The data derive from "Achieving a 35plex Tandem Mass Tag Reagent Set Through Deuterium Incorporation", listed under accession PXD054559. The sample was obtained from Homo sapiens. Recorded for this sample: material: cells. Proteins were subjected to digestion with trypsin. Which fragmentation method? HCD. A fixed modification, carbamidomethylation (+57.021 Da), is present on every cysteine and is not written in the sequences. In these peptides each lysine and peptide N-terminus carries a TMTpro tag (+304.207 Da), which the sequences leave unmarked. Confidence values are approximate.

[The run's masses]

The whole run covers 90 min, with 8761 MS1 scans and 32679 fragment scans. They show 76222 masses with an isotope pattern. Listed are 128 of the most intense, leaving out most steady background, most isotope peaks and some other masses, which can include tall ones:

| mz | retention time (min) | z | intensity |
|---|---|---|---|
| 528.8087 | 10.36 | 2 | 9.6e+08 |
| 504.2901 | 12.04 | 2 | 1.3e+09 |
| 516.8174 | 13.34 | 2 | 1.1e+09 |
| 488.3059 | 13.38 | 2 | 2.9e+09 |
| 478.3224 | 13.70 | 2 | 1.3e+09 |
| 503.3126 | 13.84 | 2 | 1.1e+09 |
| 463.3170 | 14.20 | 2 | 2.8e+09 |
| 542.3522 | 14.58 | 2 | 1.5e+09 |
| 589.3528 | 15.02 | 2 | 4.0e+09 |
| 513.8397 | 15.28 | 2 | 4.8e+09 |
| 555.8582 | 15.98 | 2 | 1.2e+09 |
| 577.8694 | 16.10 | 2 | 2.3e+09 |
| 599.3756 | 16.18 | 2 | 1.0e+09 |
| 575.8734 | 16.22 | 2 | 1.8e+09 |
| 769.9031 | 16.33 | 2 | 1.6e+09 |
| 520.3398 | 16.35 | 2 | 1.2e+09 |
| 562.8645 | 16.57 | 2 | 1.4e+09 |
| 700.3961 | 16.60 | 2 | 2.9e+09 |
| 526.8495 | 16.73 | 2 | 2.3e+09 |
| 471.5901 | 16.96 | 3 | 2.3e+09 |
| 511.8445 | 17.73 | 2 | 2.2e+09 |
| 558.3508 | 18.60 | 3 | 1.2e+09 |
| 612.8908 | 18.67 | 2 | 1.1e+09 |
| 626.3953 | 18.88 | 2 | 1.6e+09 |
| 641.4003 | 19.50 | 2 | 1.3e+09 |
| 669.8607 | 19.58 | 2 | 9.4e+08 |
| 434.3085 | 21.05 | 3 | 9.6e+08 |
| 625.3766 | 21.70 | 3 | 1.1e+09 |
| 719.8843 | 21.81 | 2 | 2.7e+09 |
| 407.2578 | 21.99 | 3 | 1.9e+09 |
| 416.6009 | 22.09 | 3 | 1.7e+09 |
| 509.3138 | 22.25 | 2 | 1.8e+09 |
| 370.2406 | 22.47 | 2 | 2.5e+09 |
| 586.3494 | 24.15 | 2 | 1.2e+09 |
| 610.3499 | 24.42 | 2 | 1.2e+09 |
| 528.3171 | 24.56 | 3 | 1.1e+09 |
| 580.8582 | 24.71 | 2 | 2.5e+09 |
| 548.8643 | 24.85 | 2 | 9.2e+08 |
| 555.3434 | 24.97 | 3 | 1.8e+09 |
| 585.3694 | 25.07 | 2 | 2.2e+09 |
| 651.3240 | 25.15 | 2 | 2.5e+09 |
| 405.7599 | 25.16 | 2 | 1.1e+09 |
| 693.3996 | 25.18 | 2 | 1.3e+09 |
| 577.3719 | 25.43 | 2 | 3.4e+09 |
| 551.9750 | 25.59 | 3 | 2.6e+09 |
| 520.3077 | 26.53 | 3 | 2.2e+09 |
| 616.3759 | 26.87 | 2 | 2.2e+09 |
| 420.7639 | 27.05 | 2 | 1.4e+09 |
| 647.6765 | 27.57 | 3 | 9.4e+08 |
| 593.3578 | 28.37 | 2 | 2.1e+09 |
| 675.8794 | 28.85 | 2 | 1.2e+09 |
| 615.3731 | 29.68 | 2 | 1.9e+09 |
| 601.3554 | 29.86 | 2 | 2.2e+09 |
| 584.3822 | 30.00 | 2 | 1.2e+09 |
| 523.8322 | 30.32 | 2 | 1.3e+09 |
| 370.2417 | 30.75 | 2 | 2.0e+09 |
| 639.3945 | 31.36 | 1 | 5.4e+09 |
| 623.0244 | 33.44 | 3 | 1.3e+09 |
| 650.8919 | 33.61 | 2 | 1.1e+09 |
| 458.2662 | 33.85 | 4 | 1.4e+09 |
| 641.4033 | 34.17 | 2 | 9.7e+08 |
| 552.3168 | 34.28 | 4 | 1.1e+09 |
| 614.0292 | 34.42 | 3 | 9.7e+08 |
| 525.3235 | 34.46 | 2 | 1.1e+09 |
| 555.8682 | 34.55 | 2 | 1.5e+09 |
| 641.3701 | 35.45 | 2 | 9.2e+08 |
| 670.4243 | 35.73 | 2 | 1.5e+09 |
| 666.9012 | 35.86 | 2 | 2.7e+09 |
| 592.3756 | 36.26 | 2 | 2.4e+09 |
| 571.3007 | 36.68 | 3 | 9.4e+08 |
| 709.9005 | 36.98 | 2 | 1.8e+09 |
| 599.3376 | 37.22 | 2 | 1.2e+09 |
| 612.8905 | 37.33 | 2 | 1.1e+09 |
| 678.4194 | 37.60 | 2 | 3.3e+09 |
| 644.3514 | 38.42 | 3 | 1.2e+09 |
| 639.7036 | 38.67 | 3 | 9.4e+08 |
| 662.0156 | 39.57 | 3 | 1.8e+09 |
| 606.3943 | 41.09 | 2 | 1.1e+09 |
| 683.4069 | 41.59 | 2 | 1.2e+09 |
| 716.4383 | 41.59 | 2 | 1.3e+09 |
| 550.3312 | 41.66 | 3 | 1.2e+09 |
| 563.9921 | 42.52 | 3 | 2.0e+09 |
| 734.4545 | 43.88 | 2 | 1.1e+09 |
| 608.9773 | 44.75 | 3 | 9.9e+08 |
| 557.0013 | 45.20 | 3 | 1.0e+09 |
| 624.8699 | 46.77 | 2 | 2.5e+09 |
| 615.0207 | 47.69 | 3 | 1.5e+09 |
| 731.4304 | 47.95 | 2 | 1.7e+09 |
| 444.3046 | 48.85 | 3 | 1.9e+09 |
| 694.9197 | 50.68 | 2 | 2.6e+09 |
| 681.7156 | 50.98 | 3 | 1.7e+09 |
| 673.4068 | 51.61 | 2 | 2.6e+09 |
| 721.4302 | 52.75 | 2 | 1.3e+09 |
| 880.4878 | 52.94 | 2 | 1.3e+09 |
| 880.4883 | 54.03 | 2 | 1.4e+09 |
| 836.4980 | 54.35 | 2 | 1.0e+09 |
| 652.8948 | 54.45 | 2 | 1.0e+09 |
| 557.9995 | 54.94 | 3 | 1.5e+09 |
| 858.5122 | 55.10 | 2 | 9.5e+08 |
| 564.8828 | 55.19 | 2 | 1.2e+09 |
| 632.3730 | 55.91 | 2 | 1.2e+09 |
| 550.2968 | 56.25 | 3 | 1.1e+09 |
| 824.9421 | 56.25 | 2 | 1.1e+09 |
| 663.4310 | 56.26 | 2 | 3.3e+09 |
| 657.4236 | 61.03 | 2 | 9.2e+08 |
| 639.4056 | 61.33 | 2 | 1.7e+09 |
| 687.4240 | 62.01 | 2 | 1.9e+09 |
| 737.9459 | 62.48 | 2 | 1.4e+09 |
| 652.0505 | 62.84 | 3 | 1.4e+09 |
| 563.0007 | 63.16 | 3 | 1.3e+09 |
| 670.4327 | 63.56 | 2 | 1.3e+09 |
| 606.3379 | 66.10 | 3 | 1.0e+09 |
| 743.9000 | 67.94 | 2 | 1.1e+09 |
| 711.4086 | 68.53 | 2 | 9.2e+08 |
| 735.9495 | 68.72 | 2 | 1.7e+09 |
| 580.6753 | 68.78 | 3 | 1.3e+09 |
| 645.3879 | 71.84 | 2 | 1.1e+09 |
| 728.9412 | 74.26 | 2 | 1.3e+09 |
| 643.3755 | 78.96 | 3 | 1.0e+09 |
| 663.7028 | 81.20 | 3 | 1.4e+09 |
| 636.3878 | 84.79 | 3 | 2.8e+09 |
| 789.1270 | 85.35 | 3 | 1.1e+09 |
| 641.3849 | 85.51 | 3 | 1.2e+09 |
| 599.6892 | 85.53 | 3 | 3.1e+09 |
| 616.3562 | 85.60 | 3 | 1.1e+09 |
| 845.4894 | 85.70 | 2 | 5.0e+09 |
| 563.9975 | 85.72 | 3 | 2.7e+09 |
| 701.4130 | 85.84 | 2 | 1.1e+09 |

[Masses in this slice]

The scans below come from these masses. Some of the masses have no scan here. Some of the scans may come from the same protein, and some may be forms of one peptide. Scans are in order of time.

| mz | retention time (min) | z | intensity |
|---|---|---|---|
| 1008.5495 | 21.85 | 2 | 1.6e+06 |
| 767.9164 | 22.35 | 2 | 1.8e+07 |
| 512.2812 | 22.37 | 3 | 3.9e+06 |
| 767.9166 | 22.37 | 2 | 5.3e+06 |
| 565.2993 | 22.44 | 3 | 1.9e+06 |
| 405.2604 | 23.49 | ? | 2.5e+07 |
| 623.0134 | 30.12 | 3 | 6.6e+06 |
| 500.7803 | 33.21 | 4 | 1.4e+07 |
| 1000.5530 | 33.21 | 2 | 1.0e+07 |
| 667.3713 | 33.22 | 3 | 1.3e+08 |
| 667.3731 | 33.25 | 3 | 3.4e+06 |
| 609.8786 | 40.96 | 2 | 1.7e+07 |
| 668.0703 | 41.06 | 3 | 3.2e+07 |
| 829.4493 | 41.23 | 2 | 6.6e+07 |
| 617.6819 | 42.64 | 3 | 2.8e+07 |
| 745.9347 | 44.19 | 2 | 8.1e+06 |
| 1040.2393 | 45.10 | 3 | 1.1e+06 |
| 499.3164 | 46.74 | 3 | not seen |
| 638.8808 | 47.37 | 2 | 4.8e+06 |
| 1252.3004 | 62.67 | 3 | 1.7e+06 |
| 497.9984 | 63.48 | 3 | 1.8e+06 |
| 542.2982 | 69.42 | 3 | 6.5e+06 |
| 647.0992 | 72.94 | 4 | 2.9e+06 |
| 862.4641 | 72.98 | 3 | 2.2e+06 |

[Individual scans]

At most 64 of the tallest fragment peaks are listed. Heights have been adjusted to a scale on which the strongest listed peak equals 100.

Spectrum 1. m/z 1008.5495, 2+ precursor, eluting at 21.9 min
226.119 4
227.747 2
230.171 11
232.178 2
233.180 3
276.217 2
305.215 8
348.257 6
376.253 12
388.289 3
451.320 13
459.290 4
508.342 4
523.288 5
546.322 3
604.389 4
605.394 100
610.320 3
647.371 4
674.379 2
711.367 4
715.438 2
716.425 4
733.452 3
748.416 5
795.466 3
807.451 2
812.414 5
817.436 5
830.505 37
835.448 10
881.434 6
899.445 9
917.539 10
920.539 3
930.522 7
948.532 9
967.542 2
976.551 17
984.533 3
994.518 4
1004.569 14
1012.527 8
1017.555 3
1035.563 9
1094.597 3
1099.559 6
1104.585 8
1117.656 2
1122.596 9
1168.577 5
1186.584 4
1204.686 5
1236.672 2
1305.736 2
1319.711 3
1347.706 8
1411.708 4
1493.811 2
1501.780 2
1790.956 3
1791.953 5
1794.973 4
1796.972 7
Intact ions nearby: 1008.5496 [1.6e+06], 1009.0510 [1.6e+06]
Suggested sequence: AM[Oxidation]STTSISSPQPGK
Est. probability: 0.99
Protein: Drebrin-like protein (DBNL, Q9UJU6)
Peak annotations: internal-PQ 226.119, intact tag 305.215, a1 348.257, b1 376.253, y1 451.320, b2-CH4SO 459.290, y2 508.342, b2 523.288, b3-CH4SO 546.322, y3 605.394, b3 610.320, b4-CH4SO 647.371, b4 711.367, y4-H2O 715.438, y4-NH3 716.425, y4 733.452, b5-CH4SO 748.416, b5 812.414, y5 830.505, b6-CH4SO 835.448, b6-H2O 881.434, b6 899.445, y6 917.539, b7-CH4SO 948.532, parent-CH4SO^2 976.551, a7 984.533, b7-H2O 994.518, y7 1004.569, b7 1012.527, b8-CH4SO 1035.563, b8 1099.559, y8 1117.656, b9-CH4SO 1122.596, b9-H2O 1168.577, b9 1186.584, y9 1204.686, y10 1305.736, b11-CH4SO 1347.706, b11 1411.708, y12 1493.811, b13-CH4SO 1501.780

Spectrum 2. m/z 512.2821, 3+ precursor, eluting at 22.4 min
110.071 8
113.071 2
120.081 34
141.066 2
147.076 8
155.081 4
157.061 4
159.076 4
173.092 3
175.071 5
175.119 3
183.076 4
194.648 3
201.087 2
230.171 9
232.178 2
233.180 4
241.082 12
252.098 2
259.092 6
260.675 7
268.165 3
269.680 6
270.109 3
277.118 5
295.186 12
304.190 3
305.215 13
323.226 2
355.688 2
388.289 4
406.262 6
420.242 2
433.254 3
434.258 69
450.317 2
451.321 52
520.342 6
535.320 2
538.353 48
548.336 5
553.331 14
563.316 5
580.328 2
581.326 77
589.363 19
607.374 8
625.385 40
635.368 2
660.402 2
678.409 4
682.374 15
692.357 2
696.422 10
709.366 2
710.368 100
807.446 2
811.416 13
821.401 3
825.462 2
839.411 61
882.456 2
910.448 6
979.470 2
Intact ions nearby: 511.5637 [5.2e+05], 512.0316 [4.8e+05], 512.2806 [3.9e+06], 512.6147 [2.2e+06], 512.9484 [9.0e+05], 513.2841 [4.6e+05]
Suggested sequence: EFEEASSK
Est. probability: 0.99
Protein: Regulation of nuclear pre-mRNA domain-containing protein 2 (RPRD2, Q5VT52)
Peak annotations: F immonium 120.081, internal-AS-H2O 141.066, internal-SS-CO 147.076, internal-SS-H2O 157.061, internal-AS 159.076, internal-EA-CO 173.092, internal-SS 175.071, internal-EA-H2O 183.076, internal-EA 201.087, internal-EE-H2O 241.082, internal-EE 259.092, y2-H2O^2 260.675, y2^2 269.680, internal-FE 277.118, y3-H2O^2 304.190, intact tag 305.215, a1 406.262, b1 434.258, y1 451.321, y2-H2O 520.342, y2 538.353, a2 553.331, b2-H2O 563.316, b2 581.326, y3-H2O 607.374, y3 625.385, y4-H2O 678.409, a3 682.374, b3-H2O 692.357, y4 696.422, b3 710.368, y5-H2O 807.446, a4 811.416, b4-H2O 821.401, y5 825.462, b4 839.411, a5 882.456, b5 910.448, b6-H2O 979.470

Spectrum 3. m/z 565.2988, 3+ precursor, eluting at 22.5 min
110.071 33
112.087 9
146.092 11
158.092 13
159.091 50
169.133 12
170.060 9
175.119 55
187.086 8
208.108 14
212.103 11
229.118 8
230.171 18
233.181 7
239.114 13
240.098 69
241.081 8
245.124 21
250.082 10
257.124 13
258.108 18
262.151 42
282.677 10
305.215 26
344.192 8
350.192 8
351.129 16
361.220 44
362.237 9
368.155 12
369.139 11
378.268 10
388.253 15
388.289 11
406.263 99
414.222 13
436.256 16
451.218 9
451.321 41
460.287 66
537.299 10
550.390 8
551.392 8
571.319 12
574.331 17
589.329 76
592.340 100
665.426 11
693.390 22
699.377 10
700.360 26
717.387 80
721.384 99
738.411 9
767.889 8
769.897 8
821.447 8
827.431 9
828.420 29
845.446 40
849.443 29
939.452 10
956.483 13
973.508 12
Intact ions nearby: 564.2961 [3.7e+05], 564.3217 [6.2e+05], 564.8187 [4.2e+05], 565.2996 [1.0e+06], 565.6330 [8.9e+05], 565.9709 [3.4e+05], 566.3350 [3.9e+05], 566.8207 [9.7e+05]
Suggested sequence: TWEQQQEVVSR
Est. probability: 0.99
Protein: Drebrin-like protein (DBNL, Q9UJU6)
Peak annotations: R-NH3 immonium 112.087, y1-NH3 158.092, W immonium 159.091, y1 175.119, internal-EV 229.118, internal-EQ-H2O 240.098, y2-NH3 245.124, internal-QQ 257.124, internal-EQ 258.108, y2 262.151, intact tag 305.215, y3-NH3 344.192, y6-H2O^2 350.192, y3 361.220, a1 378.268, b1 406.263, y7-H2O^2 414.222, y4 460.287, y5-H2O 571.319, b2-H2O 574.331, y5 589.329, b2 592.340, a3 693.390, y6-H2O 699.377, y6-NH3 700.360, y6 717.387, b3 721.384, a4 821.447, y7-H2O 827.431, y7-NH3 828.420, y7 845.446, b4 849.443, y8-NH3 956.483, y8 973.508

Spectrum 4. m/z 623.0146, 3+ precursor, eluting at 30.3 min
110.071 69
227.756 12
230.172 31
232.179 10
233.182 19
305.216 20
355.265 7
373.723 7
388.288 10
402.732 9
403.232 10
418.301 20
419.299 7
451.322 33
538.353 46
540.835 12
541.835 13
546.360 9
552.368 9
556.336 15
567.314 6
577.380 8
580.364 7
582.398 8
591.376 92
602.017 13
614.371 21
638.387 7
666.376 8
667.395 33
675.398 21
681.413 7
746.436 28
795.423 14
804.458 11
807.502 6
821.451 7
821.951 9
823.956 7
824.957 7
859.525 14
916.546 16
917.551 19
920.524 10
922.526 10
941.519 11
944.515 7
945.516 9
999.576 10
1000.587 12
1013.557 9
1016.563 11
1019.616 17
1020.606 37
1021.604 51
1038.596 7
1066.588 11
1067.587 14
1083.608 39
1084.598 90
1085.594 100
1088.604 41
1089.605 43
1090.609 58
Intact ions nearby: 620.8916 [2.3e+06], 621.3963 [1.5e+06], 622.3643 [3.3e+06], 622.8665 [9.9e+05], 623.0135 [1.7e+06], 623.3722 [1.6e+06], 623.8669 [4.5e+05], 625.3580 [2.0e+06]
Suggested sequence: LQEALGM[Oxidation]HESK
Est. probability: 0.99
Protein: ATP-dependent RNA helicase DHX30 (DHX30, Q7L2E3)
Peak annotations: H immonium 110.071, intact tag 305.216, y4^2 402.732, b1 418.301, y1 451.322, y2 538.353, b2 546.360, y3 667.395, b3 675.398, b4 746.436, y4 804.458, b5 859.525, b6 916.546, b6 iso1 917.551, y6-CH4SO 944.515, b7-CH4SO 999.576, b7-CH4SO iso1 1000.587

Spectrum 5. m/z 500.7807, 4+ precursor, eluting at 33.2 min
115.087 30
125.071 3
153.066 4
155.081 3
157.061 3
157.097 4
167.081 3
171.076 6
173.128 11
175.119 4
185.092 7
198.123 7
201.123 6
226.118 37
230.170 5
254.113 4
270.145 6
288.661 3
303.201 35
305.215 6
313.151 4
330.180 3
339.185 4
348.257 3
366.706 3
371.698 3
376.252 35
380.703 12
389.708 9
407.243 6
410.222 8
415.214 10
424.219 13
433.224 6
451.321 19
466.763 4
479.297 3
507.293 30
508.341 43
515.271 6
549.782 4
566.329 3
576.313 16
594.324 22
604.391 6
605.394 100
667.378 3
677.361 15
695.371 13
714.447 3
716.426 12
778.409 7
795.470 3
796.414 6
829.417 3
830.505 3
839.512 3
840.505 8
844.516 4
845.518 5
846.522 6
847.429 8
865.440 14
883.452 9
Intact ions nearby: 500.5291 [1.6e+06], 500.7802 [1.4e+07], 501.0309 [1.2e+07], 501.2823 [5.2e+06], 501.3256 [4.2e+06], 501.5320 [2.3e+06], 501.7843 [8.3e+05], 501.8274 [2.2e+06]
Compared with scan 1, this peptide measures about 15.99 Da lighter. Shared peaks include that scan's b1, y1, y2, y3 and y5. Moved by the same mass: that scan's b2 to 507.293, b3 to 594.324, b4 to 695.371, b5 to 796.414, b6 to 883.452.
Suggested sequence: AMSTTSISSPQPGK
Est. probability: 0.99
Protein: Drebrin-like protein (DBNL, Q9UJU6)
Peak annotations: internal-PG 155.081, internal-SP-CO 157.097, internal-SP-H2O 167.081, internal-SI-CO 173.128, internal-SP 185.092, internal-PQ-CO 198.123, internal-SI 201.123, internal-PQ 226.118, y3^2 303.201, intact tag 305.215, internal-SPQ 313.151, a1 348.257, b1 376.252, y5-NH3^2 407.243, y1 451.321, a2 479.297, b2 507.293, y2 508.341, a3 566.329, b3-H2O 576.313, b3 594.324, y3 605.394, a4 667.378, b4-H2O 677.361, b4 695.371, y4-NH3 716.426, b5-H2O 778.409, b5 796.414, y5 830.505, b6-H2O 865.440, b6 883.452

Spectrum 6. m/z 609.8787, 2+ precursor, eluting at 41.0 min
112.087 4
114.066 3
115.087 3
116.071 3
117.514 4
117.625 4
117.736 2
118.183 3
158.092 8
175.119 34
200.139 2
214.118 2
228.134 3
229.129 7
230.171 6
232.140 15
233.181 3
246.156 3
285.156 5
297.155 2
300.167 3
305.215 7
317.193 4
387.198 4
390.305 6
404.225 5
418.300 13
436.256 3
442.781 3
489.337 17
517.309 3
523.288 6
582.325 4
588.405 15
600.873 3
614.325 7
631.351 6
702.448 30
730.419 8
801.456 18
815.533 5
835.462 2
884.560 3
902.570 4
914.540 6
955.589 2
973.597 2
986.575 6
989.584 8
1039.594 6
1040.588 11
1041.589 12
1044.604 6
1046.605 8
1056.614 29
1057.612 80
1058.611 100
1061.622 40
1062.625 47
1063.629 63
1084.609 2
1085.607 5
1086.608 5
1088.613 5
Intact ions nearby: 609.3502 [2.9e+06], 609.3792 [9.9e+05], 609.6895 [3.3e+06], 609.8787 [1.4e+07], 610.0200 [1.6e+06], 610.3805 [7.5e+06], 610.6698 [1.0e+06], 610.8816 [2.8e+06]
Suggested sequence: LAVNISAAR
Est. probability: 0.99
Protein: T-complex protein 1 subunit zeta (CCT6A, P40227)
Peak annotations: R-NH3 immonium 112.087, y1-NH3 158.092, y1 175.119, y2-NH3 229.129, y2 246.156, internal-AVN 285.156, y3-NH3 300.167, intact tag 305.215, y3 317.193, y4-NH3 387.198, a1 390.305, y4 404.225, b1 418.300, b2 489.337, y5 517.309, b3 588.405, parent-H2O^2 600.873, y6-NH3 614.325, y6 631.351, b4 702.448, y7 730.419, y8 801.456, b5 815.533, b6-H2O 884.560, b6 902.570, b7-H2O 955.589, b7 973.597

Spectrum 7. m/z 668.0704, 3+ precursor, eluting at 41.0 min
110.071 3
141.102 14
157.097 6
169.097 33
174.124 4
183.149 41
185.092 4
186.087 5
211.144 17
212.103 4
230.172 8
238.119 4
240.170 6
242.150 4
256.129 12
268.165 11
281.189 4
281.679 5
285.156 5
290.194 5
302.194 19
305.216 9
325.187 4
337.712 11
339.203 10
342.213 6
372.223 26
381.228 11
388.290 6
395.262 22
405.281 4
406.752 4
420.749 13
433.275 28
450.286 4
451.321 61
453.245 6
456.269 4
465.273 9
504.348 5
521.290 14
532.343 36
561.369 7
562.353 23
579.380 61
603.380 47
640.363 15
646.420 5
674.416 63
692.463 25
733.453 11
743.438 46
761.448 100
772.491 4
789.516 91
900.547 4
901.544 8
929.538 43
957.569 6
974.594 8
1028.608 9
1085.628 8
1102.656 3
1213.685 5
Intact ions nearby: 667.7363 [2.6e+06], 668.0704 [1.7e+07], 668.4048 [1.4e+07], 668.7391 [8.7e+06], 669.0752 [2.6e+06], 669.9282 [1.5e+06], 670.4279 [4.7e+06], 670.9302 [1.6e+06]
Suggested sequence: QVAASPAVGQPLQK
Est. probability: 0.99
Protein: DNA topoisomerase 2-binding protein 1 (TOPBP1, Q92547)
Peak annotations: internal-PA-CO 141.102, internal-VG 157.097, internal-PA 169.097, internal-PL-CO 183.149, internal-SP 185.092, internal-GQ 186.087, internal-PL 211.144, internal-ASP-H2O 238.119, internal-LQ 242.150, internal-ASP 256.129, internal-PAV 268.165, y2-NH3^2 281.679, internal-VGQ 285.156, y2^2 290.194, intact tag 305.216, internal-PAVG 325.187, internal-QPL 339.203, y4^2 395.262, a1 405.281, b1 433.275, y1 451.321, internal-PAVGQ 453.245, a2 504.348, b2 532.343, y2-H2O 561.369, y2-NH3 562.353, y2 579.380, b3 603.380, a4 646.420, b4 674.416, y3 692.463, a5 733.453, b5-H2O 743.438, b5 761.448, y4-NH3 772.491, y4 789.516, y5-NH3 900.547, a7 901.544, b7 929.538, y6-NH3 957.569, y6 974.594, b8 1028.608, b9 1085.628, b10 1213.685

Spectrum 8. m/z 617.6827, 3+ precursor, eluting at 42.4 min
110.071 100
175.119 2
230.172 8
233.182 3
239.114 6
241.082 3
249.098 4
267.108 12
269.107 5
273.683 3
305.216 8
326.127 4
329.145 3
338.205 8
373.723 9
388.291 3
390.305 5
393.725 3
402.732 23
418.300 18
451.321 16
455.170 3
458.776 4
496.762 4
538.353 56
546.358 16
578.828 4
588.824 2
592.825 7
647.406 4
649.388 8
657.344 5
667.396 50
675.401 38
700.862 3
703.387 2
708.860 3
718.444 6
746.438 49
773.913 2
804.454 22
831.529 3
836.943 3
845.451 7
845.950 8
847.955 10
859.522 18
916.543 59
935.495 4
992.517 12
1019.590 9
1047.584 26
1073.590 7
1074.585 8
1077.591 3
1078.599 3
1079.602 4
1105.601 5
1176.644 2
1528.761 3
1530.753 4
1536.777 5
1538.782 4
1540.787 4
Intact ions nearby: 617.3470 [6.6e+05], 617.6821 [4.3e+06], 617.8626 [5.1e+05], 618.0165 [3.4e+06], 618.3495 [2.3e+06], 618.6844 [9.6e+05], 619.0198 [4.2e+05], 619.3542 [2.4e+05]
Relative to scan 4, this peptide measures about 16.00 Da lighter. Recurring here: scan 4's b4, b5, b6, y1, y2, y3, y4 and y4^2.
Suggested sequence: LQEALGMHESK
Est. probability: 0.99
Protein: ATP-dependent RNA helicase DHX30 (DHX30, Q7L2E3)
Peak annotations: H immonium 110.071, internal-HE-CO 239.114, internal-HE-H2O 249.098, internal-HE 267.108, internal-MH 269.107, intact tag 305.216, internal-GMH 326.127, internal-QEA 329.145, a1 390.305, y4-H2O^2 393.725, y4^2 402.732, b1 418.300, y1 451.321, internal-GMHE 455.170, y6^2 496.762, y2 538.353, b2 546.358, y8^2 588.824, b8^2 592.825, a3 647.406, y3-H2O 649.388, b9^2 657.344, y3 667.396, b3 675.401, b10^2 700.862, y10-NH3^2 708.860, a4 718.444, b4 746.438, y4 804.454, a5 831.529, b5 859.522, b6 916.543, y5 935.495, y6 992.517, a7 1019.590, b7 1047.584, y7 1105.601, y8 1176.644

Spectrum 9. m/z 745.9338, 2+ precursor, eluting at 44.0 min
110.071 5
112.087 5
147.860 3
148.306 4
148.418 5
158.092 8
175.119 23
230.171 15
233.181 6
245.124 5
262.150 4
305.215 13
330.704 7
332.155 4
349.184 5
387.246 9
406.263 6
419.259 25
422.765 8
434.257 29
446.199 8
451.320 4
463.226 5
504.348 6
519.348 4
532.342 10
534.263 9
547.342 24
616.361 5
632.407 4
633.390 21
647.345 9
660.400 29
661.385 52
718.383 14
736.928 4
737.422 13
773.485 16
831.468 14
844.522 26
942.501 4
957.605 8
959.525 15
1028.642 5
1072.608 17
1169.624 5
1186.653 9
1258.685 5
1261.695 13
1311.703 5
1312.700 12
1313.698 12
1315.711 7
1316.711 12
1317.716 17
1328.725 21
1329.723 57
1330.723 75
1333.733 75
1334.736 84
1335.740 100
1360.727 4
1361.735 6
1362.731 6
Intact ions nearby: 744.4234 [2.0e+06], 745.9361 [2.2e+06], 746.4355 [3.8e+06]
Suggested sequence: NLQLALANSSR
Est. probability: 0.99
Protein: DNA topoisomerase 2-binding protein 1 (TOPBP1, Q92547)
Peak annotations: R-NH3 immonium 112.087, y1-NH3 158.092, y1 175.119, y2-NH3 245.124, y2 262.150, intact tag 305.215, y3-NH3 332.155, y3 349.184, b1 419.259, y4-NH3 446.199, y4 463.226, a2 504.348, b2 532.342, y5 534.263, a3 632.407, y6 647.345, b3 660.400, y7 718.383, parent-H2O^2 736.928, parent-NH3^2 737.422, b4 773.485, y8 831.468, b5 844.522, y9-NH3 942.501, b6 957.605, y9 959.525, b7 1028.642, y10 1072.608

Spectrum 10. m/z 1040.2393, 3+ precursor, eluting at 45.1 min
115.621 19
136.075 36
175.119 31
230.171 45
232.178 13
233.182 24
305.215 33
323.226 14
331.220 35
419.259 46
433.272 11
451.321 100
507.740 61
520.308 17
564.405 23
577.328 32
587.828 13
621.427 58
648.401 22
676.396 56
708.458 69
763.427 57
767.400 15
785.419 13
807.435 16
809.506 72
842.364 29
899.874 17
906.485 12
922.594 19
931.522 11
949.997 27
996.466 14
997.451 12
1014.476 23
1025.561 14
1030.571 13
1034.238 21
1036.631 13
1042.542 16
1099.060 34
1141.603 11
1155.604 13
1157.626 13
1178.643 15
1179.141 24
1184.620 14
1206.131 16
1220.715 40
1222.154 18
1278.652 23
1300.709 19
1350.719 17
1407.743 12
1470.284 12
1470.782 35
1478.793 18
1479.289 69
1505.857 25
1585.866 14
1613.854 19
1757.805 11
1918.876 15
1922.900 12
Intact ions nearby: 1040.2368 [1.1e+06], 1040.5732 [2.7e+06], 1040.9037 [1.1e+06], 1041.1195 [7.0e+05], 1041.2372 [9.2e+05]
Suggested sequence: NTGVSPASRPSPGTPTSPSNLTSGLK
Est. probability: 0.99
Protein: Regulation of nuclear pre-mRNA domain-containing protein 2 (RPRD2, Q5VT52)
Peak annotations: intact tag 305.215, b1 419.259, y1 451.321, b2 520.308, y2 564.405, b3 577.328, b9^2 587.828, y3 621.427, a4 648.401, b4 676.396, y4 708.458, b5 763.427, b14^2 807.435, y5 809.506, b16^2 906.485, y6 922.594, b7 931.522, b17^2 949.997, parent-H2O^3 1034.238, y7 1036.631, b20^2 1099.060, b21^2 1155.604, b9-NH3 1157.626, y21^2 1178.643, y21^2 iso1 1179.141, b22^2 1206.131, y9 1220.715, y22^2 1222.154, y25^2 1350.719, y12 1505.857, a14 1585.866, b14 1613.854

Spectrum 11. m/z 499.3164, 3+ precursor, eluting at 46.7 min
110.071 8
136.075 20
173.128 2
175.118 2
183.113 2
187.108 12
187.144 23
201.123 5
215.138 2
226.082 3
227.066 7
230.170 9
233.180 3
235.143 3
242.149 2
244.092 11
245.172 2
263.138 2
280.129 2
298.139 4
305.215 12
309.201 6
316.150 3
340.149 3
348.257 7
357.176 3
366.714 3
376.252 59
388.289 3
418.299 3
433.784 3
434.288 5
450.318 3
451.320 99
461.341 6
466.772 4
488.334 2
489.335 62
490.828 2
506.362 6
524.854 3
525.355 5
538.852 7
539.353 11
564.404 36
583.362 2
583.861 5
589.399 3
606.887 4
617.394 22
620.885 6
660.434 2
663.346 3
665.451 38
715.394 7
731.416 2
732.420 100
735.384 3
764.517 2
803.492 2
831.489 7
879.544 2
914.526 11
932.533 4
Suggested sequence: AIQDVTIK
Est. probability: 0.99
Protein: RING finger protein 214 (RNF214, Q8ND24)
Peak annotations: internal-VT-CO 173.128, internal-VT-H2O 183.113, internal-TI-CO 187.144, internal-VT 201.123, internal-TI 215.138, internal-IQ 242.149, internal-QD 244.092, internal-DVT-H2O 298.139, intact tag 305.215, internal-DVT 316.150, a1 348.257, internal-IQD 357.176, b1 376.252, y1 451.320, a2 461.341, b2 489.335, y2 564.404, a3 589.399, b3 617.394, y3 665.451, b4-NH3 715.394, b4 732.420, y4 764.517, a5 803.492, b5 831.489, y5 879.544, b6-H2O 914.526, b6 932.533

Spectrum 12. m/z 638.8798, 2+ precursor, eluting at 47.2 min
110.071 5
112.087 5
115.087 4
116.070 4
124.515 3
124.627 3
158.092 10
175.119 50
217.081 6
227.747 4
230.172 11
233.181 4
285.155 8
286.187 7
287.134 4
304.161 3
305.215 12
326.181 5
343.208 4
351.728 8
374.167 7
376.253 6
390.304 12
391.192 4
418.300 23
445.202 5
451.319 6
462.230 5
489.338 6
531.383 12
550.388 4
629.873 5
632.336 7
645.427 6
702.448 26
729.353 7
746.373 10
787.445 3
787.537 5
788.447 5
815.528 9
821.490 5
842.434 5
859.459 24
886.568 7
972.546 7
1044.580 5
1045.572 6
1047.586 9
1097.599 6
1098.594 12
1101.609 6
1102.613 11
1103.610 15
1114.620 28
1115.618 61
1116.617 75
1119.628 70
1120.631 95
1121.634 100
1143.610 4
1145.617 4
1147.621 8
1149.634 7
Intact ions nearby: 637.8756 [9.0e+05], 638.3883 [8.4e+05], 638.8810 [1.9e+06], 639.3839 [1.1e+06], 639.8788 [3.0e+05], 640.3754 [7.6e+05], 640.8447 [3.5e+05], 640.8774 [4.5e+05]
Suggested sequence: ILNGLASER
Est. probability: 0.99
Protein: Mechanosensitive cation channel TMEM63A (TMEM63A, O94886)
Peak annotations: R-NH3 immonium 112.087, y1-NH3 158.092, y1 175.119, internal-LNG 285.155, y2-NH3 287.134, y2 304.161, intact tag 305.215, y3-NH3 374.167, a1 390.304, y3 391.192, b1 418.300, y4-NH3 445.202, y4 462.230, b2 531.383, parent-H2O^2 629.873, y6 632.336, b3 645.427, b4 702.448, y7-NH3 729.353, y7 746.373, a5 787.537, b5 815.528, y8-NH3 842.434, y8 859.459, b6 886.568

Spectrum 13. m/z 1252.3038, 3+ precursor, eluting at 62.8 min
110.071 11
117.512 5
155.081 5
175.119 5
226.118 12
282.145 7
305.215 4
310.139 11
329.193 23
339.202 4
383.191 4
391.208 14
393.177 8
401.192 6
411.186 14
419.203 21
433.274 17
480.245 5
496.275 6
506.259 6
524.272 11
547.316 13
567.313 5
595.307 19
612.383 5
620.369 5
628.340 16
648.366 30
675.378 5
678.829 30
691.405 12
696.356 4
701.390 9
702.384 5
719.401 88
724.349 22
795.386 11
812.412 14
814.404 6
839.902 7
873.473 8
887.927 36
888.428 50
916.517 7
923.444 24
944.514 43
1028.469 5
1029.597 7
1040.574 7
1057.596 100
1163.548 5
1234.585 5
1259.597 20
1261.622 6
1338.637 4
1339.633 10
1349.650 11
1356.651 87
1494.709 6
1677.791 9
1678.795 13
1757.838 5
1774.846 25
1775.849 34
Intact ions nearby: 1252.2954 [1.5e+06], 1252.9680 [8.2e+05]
Suggested sequence: QNTAPGALPPDTLAEAQPPSHPPSFNGEGLEGPR picked at isotope +1
Est. probability: 0.85
Protein: Rho guanine nucleotide exchange factor 18 (ARHGEF18, Q6ZSZ5)
Peak annotations: H immonium 110.071, internal-PG 155.081, y1 175.119, internal-QP 226.118, internal-PPS 282.145, intact tag 305.215, internal-PPD 310.139, y3 329.193, internal-PGAL 339.202, internal-PPDT 411.186, internal-PPSH 419.203, b1 433.274, internal-PPDTL 524.272, b2 547.316, internal-PPDTLA 595.307, a3 620.369, y6 628.340, b3 648.366, y13^2 678.829, a4 691.405, b4-H2O 701.390, b4 719.401, y8 814.404, b6 873.473, y17^2 887.927, y17^2 iso1 888.428, a7 916.517, b7 944.514, a8 1029.597, b8-NH3 1040.574, b8 1057.596, y12 1259.597, y13-H2O 1338.637, y13-NH3 1339.633, y13 1356.651, y16 1677.791, y16 iso1 1678.795, y17 1774.846, y17 iso1 1775.849

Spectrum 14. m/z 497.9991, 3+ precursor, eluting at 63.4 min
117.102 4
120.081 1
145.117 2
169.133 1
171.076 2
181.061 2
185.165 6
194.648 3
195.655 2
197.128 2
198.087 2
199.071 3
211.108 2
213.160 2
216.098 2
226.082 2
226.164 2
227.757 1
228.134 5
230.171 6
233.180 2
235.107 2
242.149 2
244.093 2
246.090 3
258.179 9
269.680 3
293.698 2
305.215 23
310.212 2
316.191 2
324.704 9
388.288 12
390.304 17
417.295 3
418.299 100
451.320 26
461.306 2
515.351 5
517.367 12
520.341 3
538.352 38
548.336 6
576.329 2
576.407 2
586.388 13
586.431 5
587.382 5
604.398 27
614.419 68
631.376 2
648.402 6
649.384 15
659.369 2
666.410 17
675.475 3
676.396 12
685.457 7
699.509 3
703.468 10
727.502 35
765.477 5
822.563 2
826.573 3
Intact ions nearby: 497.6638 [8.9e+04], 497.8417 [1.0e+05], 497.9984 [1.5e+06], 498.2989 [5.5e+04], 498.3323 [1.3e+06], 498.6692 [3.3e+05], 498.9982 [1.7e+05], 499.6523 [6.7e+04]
Suggested sequence: IPVLVQSK
Est. probability: 0.99
Protein: GTP-binding protein 1 (GTPBP1, O00178)
Peak annotations: internal-PV-CO 169.133, internal-VL-CO 185.165, internal-PV 197.128, internal-QS-H2O 198.087, internal-VL 213.160, internal-QS 216.098, y1^2 226.164, internal-VQ 228.134, y2^2 269.680, intact tag 305.215, internal-PVL 310.212, y3-H2O^2 324.704, a1 390.304, b1 418.299, y1 451.320, b2 515.351, y2-H2O 520.341, y2 538.352, b3 614.419, y3-H2O 648.402, y3-NH3 649.384, y3 666.410, a4 699.509, b4 727.502, y4 765.477, b5 826.573

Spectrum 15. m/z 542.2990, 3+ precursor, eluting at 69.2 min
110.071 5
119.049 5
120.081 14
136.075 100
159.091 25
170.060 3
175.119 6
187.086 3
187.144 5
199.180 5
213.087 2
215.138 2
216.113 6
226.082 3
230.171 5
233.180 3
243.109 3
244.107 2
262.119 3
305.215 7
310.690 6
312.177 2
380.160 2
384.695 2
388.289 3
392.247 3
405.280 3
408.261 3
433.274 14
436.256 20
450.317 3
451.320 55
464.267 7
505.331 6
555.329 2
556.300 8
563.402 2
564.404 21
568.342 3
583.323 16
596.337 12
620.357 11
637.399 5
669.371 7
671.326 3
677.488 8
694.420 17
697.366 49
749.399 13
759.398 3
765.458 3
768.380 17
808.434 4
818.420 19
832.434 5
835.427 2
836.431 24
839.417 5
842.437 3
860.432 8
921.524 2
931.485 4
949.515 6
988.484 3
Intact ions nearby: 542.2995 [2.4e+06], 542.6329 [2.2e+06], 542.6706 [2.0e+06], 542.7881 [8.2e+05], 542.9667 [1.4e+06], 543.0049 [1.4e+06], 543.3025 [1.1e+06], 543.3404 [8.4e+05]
Suggested sequence: MFNYAGWK
Est. probability: 0.99
Protein: Ceramide synthase 2 (CERS2, Q96G23)
Peak annotations: F immonium 120.081, Y immonium 136.075, W immonium 159.091, internal-GW-CO 216.113, internal-GW 244.107, internal-FN 262.119, intact tag 305.215, y2-NH3^2 310.690, a1 408.261, b1 436.256, y1 451.320, a2 555.329, b2 583.323, y2 637.399, a3 669.371, y3 694.420, b3 697.366, y4 765.458, a4 832.434, b4 860.432, b6 988.484

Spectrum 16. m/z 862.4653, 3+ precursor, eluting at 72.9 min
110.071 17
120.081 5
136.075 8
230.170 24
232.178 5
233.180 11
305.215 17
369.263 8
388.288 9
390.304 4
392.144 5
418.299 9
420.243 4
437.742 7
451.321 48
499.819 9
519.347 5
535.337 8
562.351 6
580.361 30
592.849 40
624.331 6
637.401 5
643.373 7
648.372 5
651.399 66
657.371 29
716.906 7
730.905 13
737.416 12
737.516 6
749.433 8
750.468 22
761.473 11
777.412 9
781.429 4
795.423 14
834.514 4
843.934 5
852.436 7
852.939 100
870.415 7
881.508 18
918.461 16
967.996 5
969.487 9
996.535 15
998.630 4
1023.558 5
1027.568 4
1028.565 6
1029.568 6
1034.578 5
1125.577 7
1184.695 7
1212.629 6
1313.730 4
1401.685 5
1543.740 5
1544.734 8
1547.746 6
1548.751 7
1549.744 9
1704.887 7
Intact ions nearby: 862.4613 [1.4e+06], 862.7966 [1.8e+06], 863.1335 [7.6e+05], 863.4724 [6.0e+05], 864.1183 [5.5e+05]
Suggested sequence: KFNADEFEDMVAEK
Est. probability: 0.99
Protein: Large ribosomal subunit protein uL16 (RPL10, P27635)
Peak annotations: F immonium 120.081, intact tag 305.215, b1^2 369.263, internal-DEF 392.144, y1 451.321, b3^2 499.819, b4^2 535.337, y2-H2O 562.351, y2 580.361, b5^2 592.849, b6-H2O^2 648.372, y3 651.399, b6^2 657.371, b7^2 730.905, b1 737.516, y4 750.468, b8^2 795.423, b9-H2O^2 843.934, b9^2 852.939, y5 881.508, b10^2 918.461, b11^2 967.996, y6 996.535, b3 998.630, y7 1125.577, b5 1184.695, b6 1313.730, y9 1401.685, b9 1704.887

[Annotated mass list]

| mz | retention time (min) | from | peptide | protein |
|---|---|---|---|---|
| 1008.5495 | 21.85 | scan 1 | AM[Oxidation]STTSISSPQPGK | DBNL |
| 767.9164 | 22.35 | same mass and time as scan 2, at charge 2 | EFEEASSK | RPRD2 |
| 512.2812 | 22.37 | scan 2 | EFEEASSK | RPRD2 |
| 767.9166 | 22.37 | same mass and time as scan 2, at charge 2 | EFEEASSK | RPRD2 |
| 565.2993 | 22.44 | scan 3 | TWEQQQEVVSR | DBNL |
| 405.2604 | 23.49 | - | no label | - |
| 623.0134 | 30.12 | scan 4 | LQEALGM[Oxidation]HESK | DHX30 |
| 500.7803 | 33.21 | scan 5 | AMSTTSISSPQPGK | DBNL |
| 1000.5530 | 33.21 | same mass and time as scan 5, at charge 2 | AMSTTSISSPQPGK | DBNL |
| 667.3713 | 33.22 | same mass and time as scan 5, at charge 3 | AMSTTSISSPQPGK | DBNL |
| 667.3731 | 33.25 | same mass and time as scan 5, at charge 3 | AMSTTSISSPQPGK | DBNL |
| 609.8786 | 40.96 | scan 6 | LAVNISAAR | CCT6A |
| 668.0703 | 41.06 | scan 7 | QVAASPAVGQPLQK | TOPBP1 |
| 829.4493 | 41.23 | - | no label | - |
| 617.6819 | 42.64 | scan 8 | LQEALGMHESK | DHX30 |
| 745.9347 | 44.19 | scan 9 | NLQLALANSSR | TOPBP1 |
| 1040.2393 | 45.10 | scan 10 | NTGVSPASRPSPGTPTSPSNLTSGLK | RPRD2 |
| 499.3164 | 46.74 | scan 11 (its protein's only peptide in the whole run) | AIQDVTIK | RNF214 (rests on one peptide) |
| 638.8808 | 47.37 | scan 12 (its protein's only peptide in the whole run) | ILNGLASER | TMEM63A (rests on one peptide) |
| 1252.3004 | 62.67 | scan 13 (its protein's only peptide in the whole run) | QNTAPGALPPDTLAEAQPPSHPPSFNGEGLEGPR picked at isotope +1 | ARHGEF18 (rests on one peptide) |
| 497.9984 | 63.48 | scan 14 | IPVLVQSK | GTPBP1 |
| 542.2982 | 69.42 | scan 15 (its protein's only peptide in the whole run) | MFNYAGWK | CERS2 (rests on one peptide) |
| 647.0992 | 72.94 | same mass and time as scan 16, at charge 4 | KFNADEFEDMVAEK | RPL10 |
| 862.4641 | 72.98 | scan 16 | KFNADEFEDMVAEK | RPL10 |

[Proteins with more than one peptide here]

- Scans 1, 3 and 5: 2 peptides of Drebrin-like protein (DBNL, Q9UJU6). These scans cover residues 236-246 and 267-280 of its 430 residues.
- Scans 2 and 10: 2 peptides of Regulation of nuclear pre-mRNA domain-containing protein 2 (RPRD2, Q5VT52). These scans cover residues 242-249 and 469-494 of its 1461 residues.
- Scans 7 and 9: 2 peptides of DNA topoisomerase 2-binding protein 1 (TOPBP1, Q92547). These scans cover residues 801-814 and 870-880 of its 1522 residues.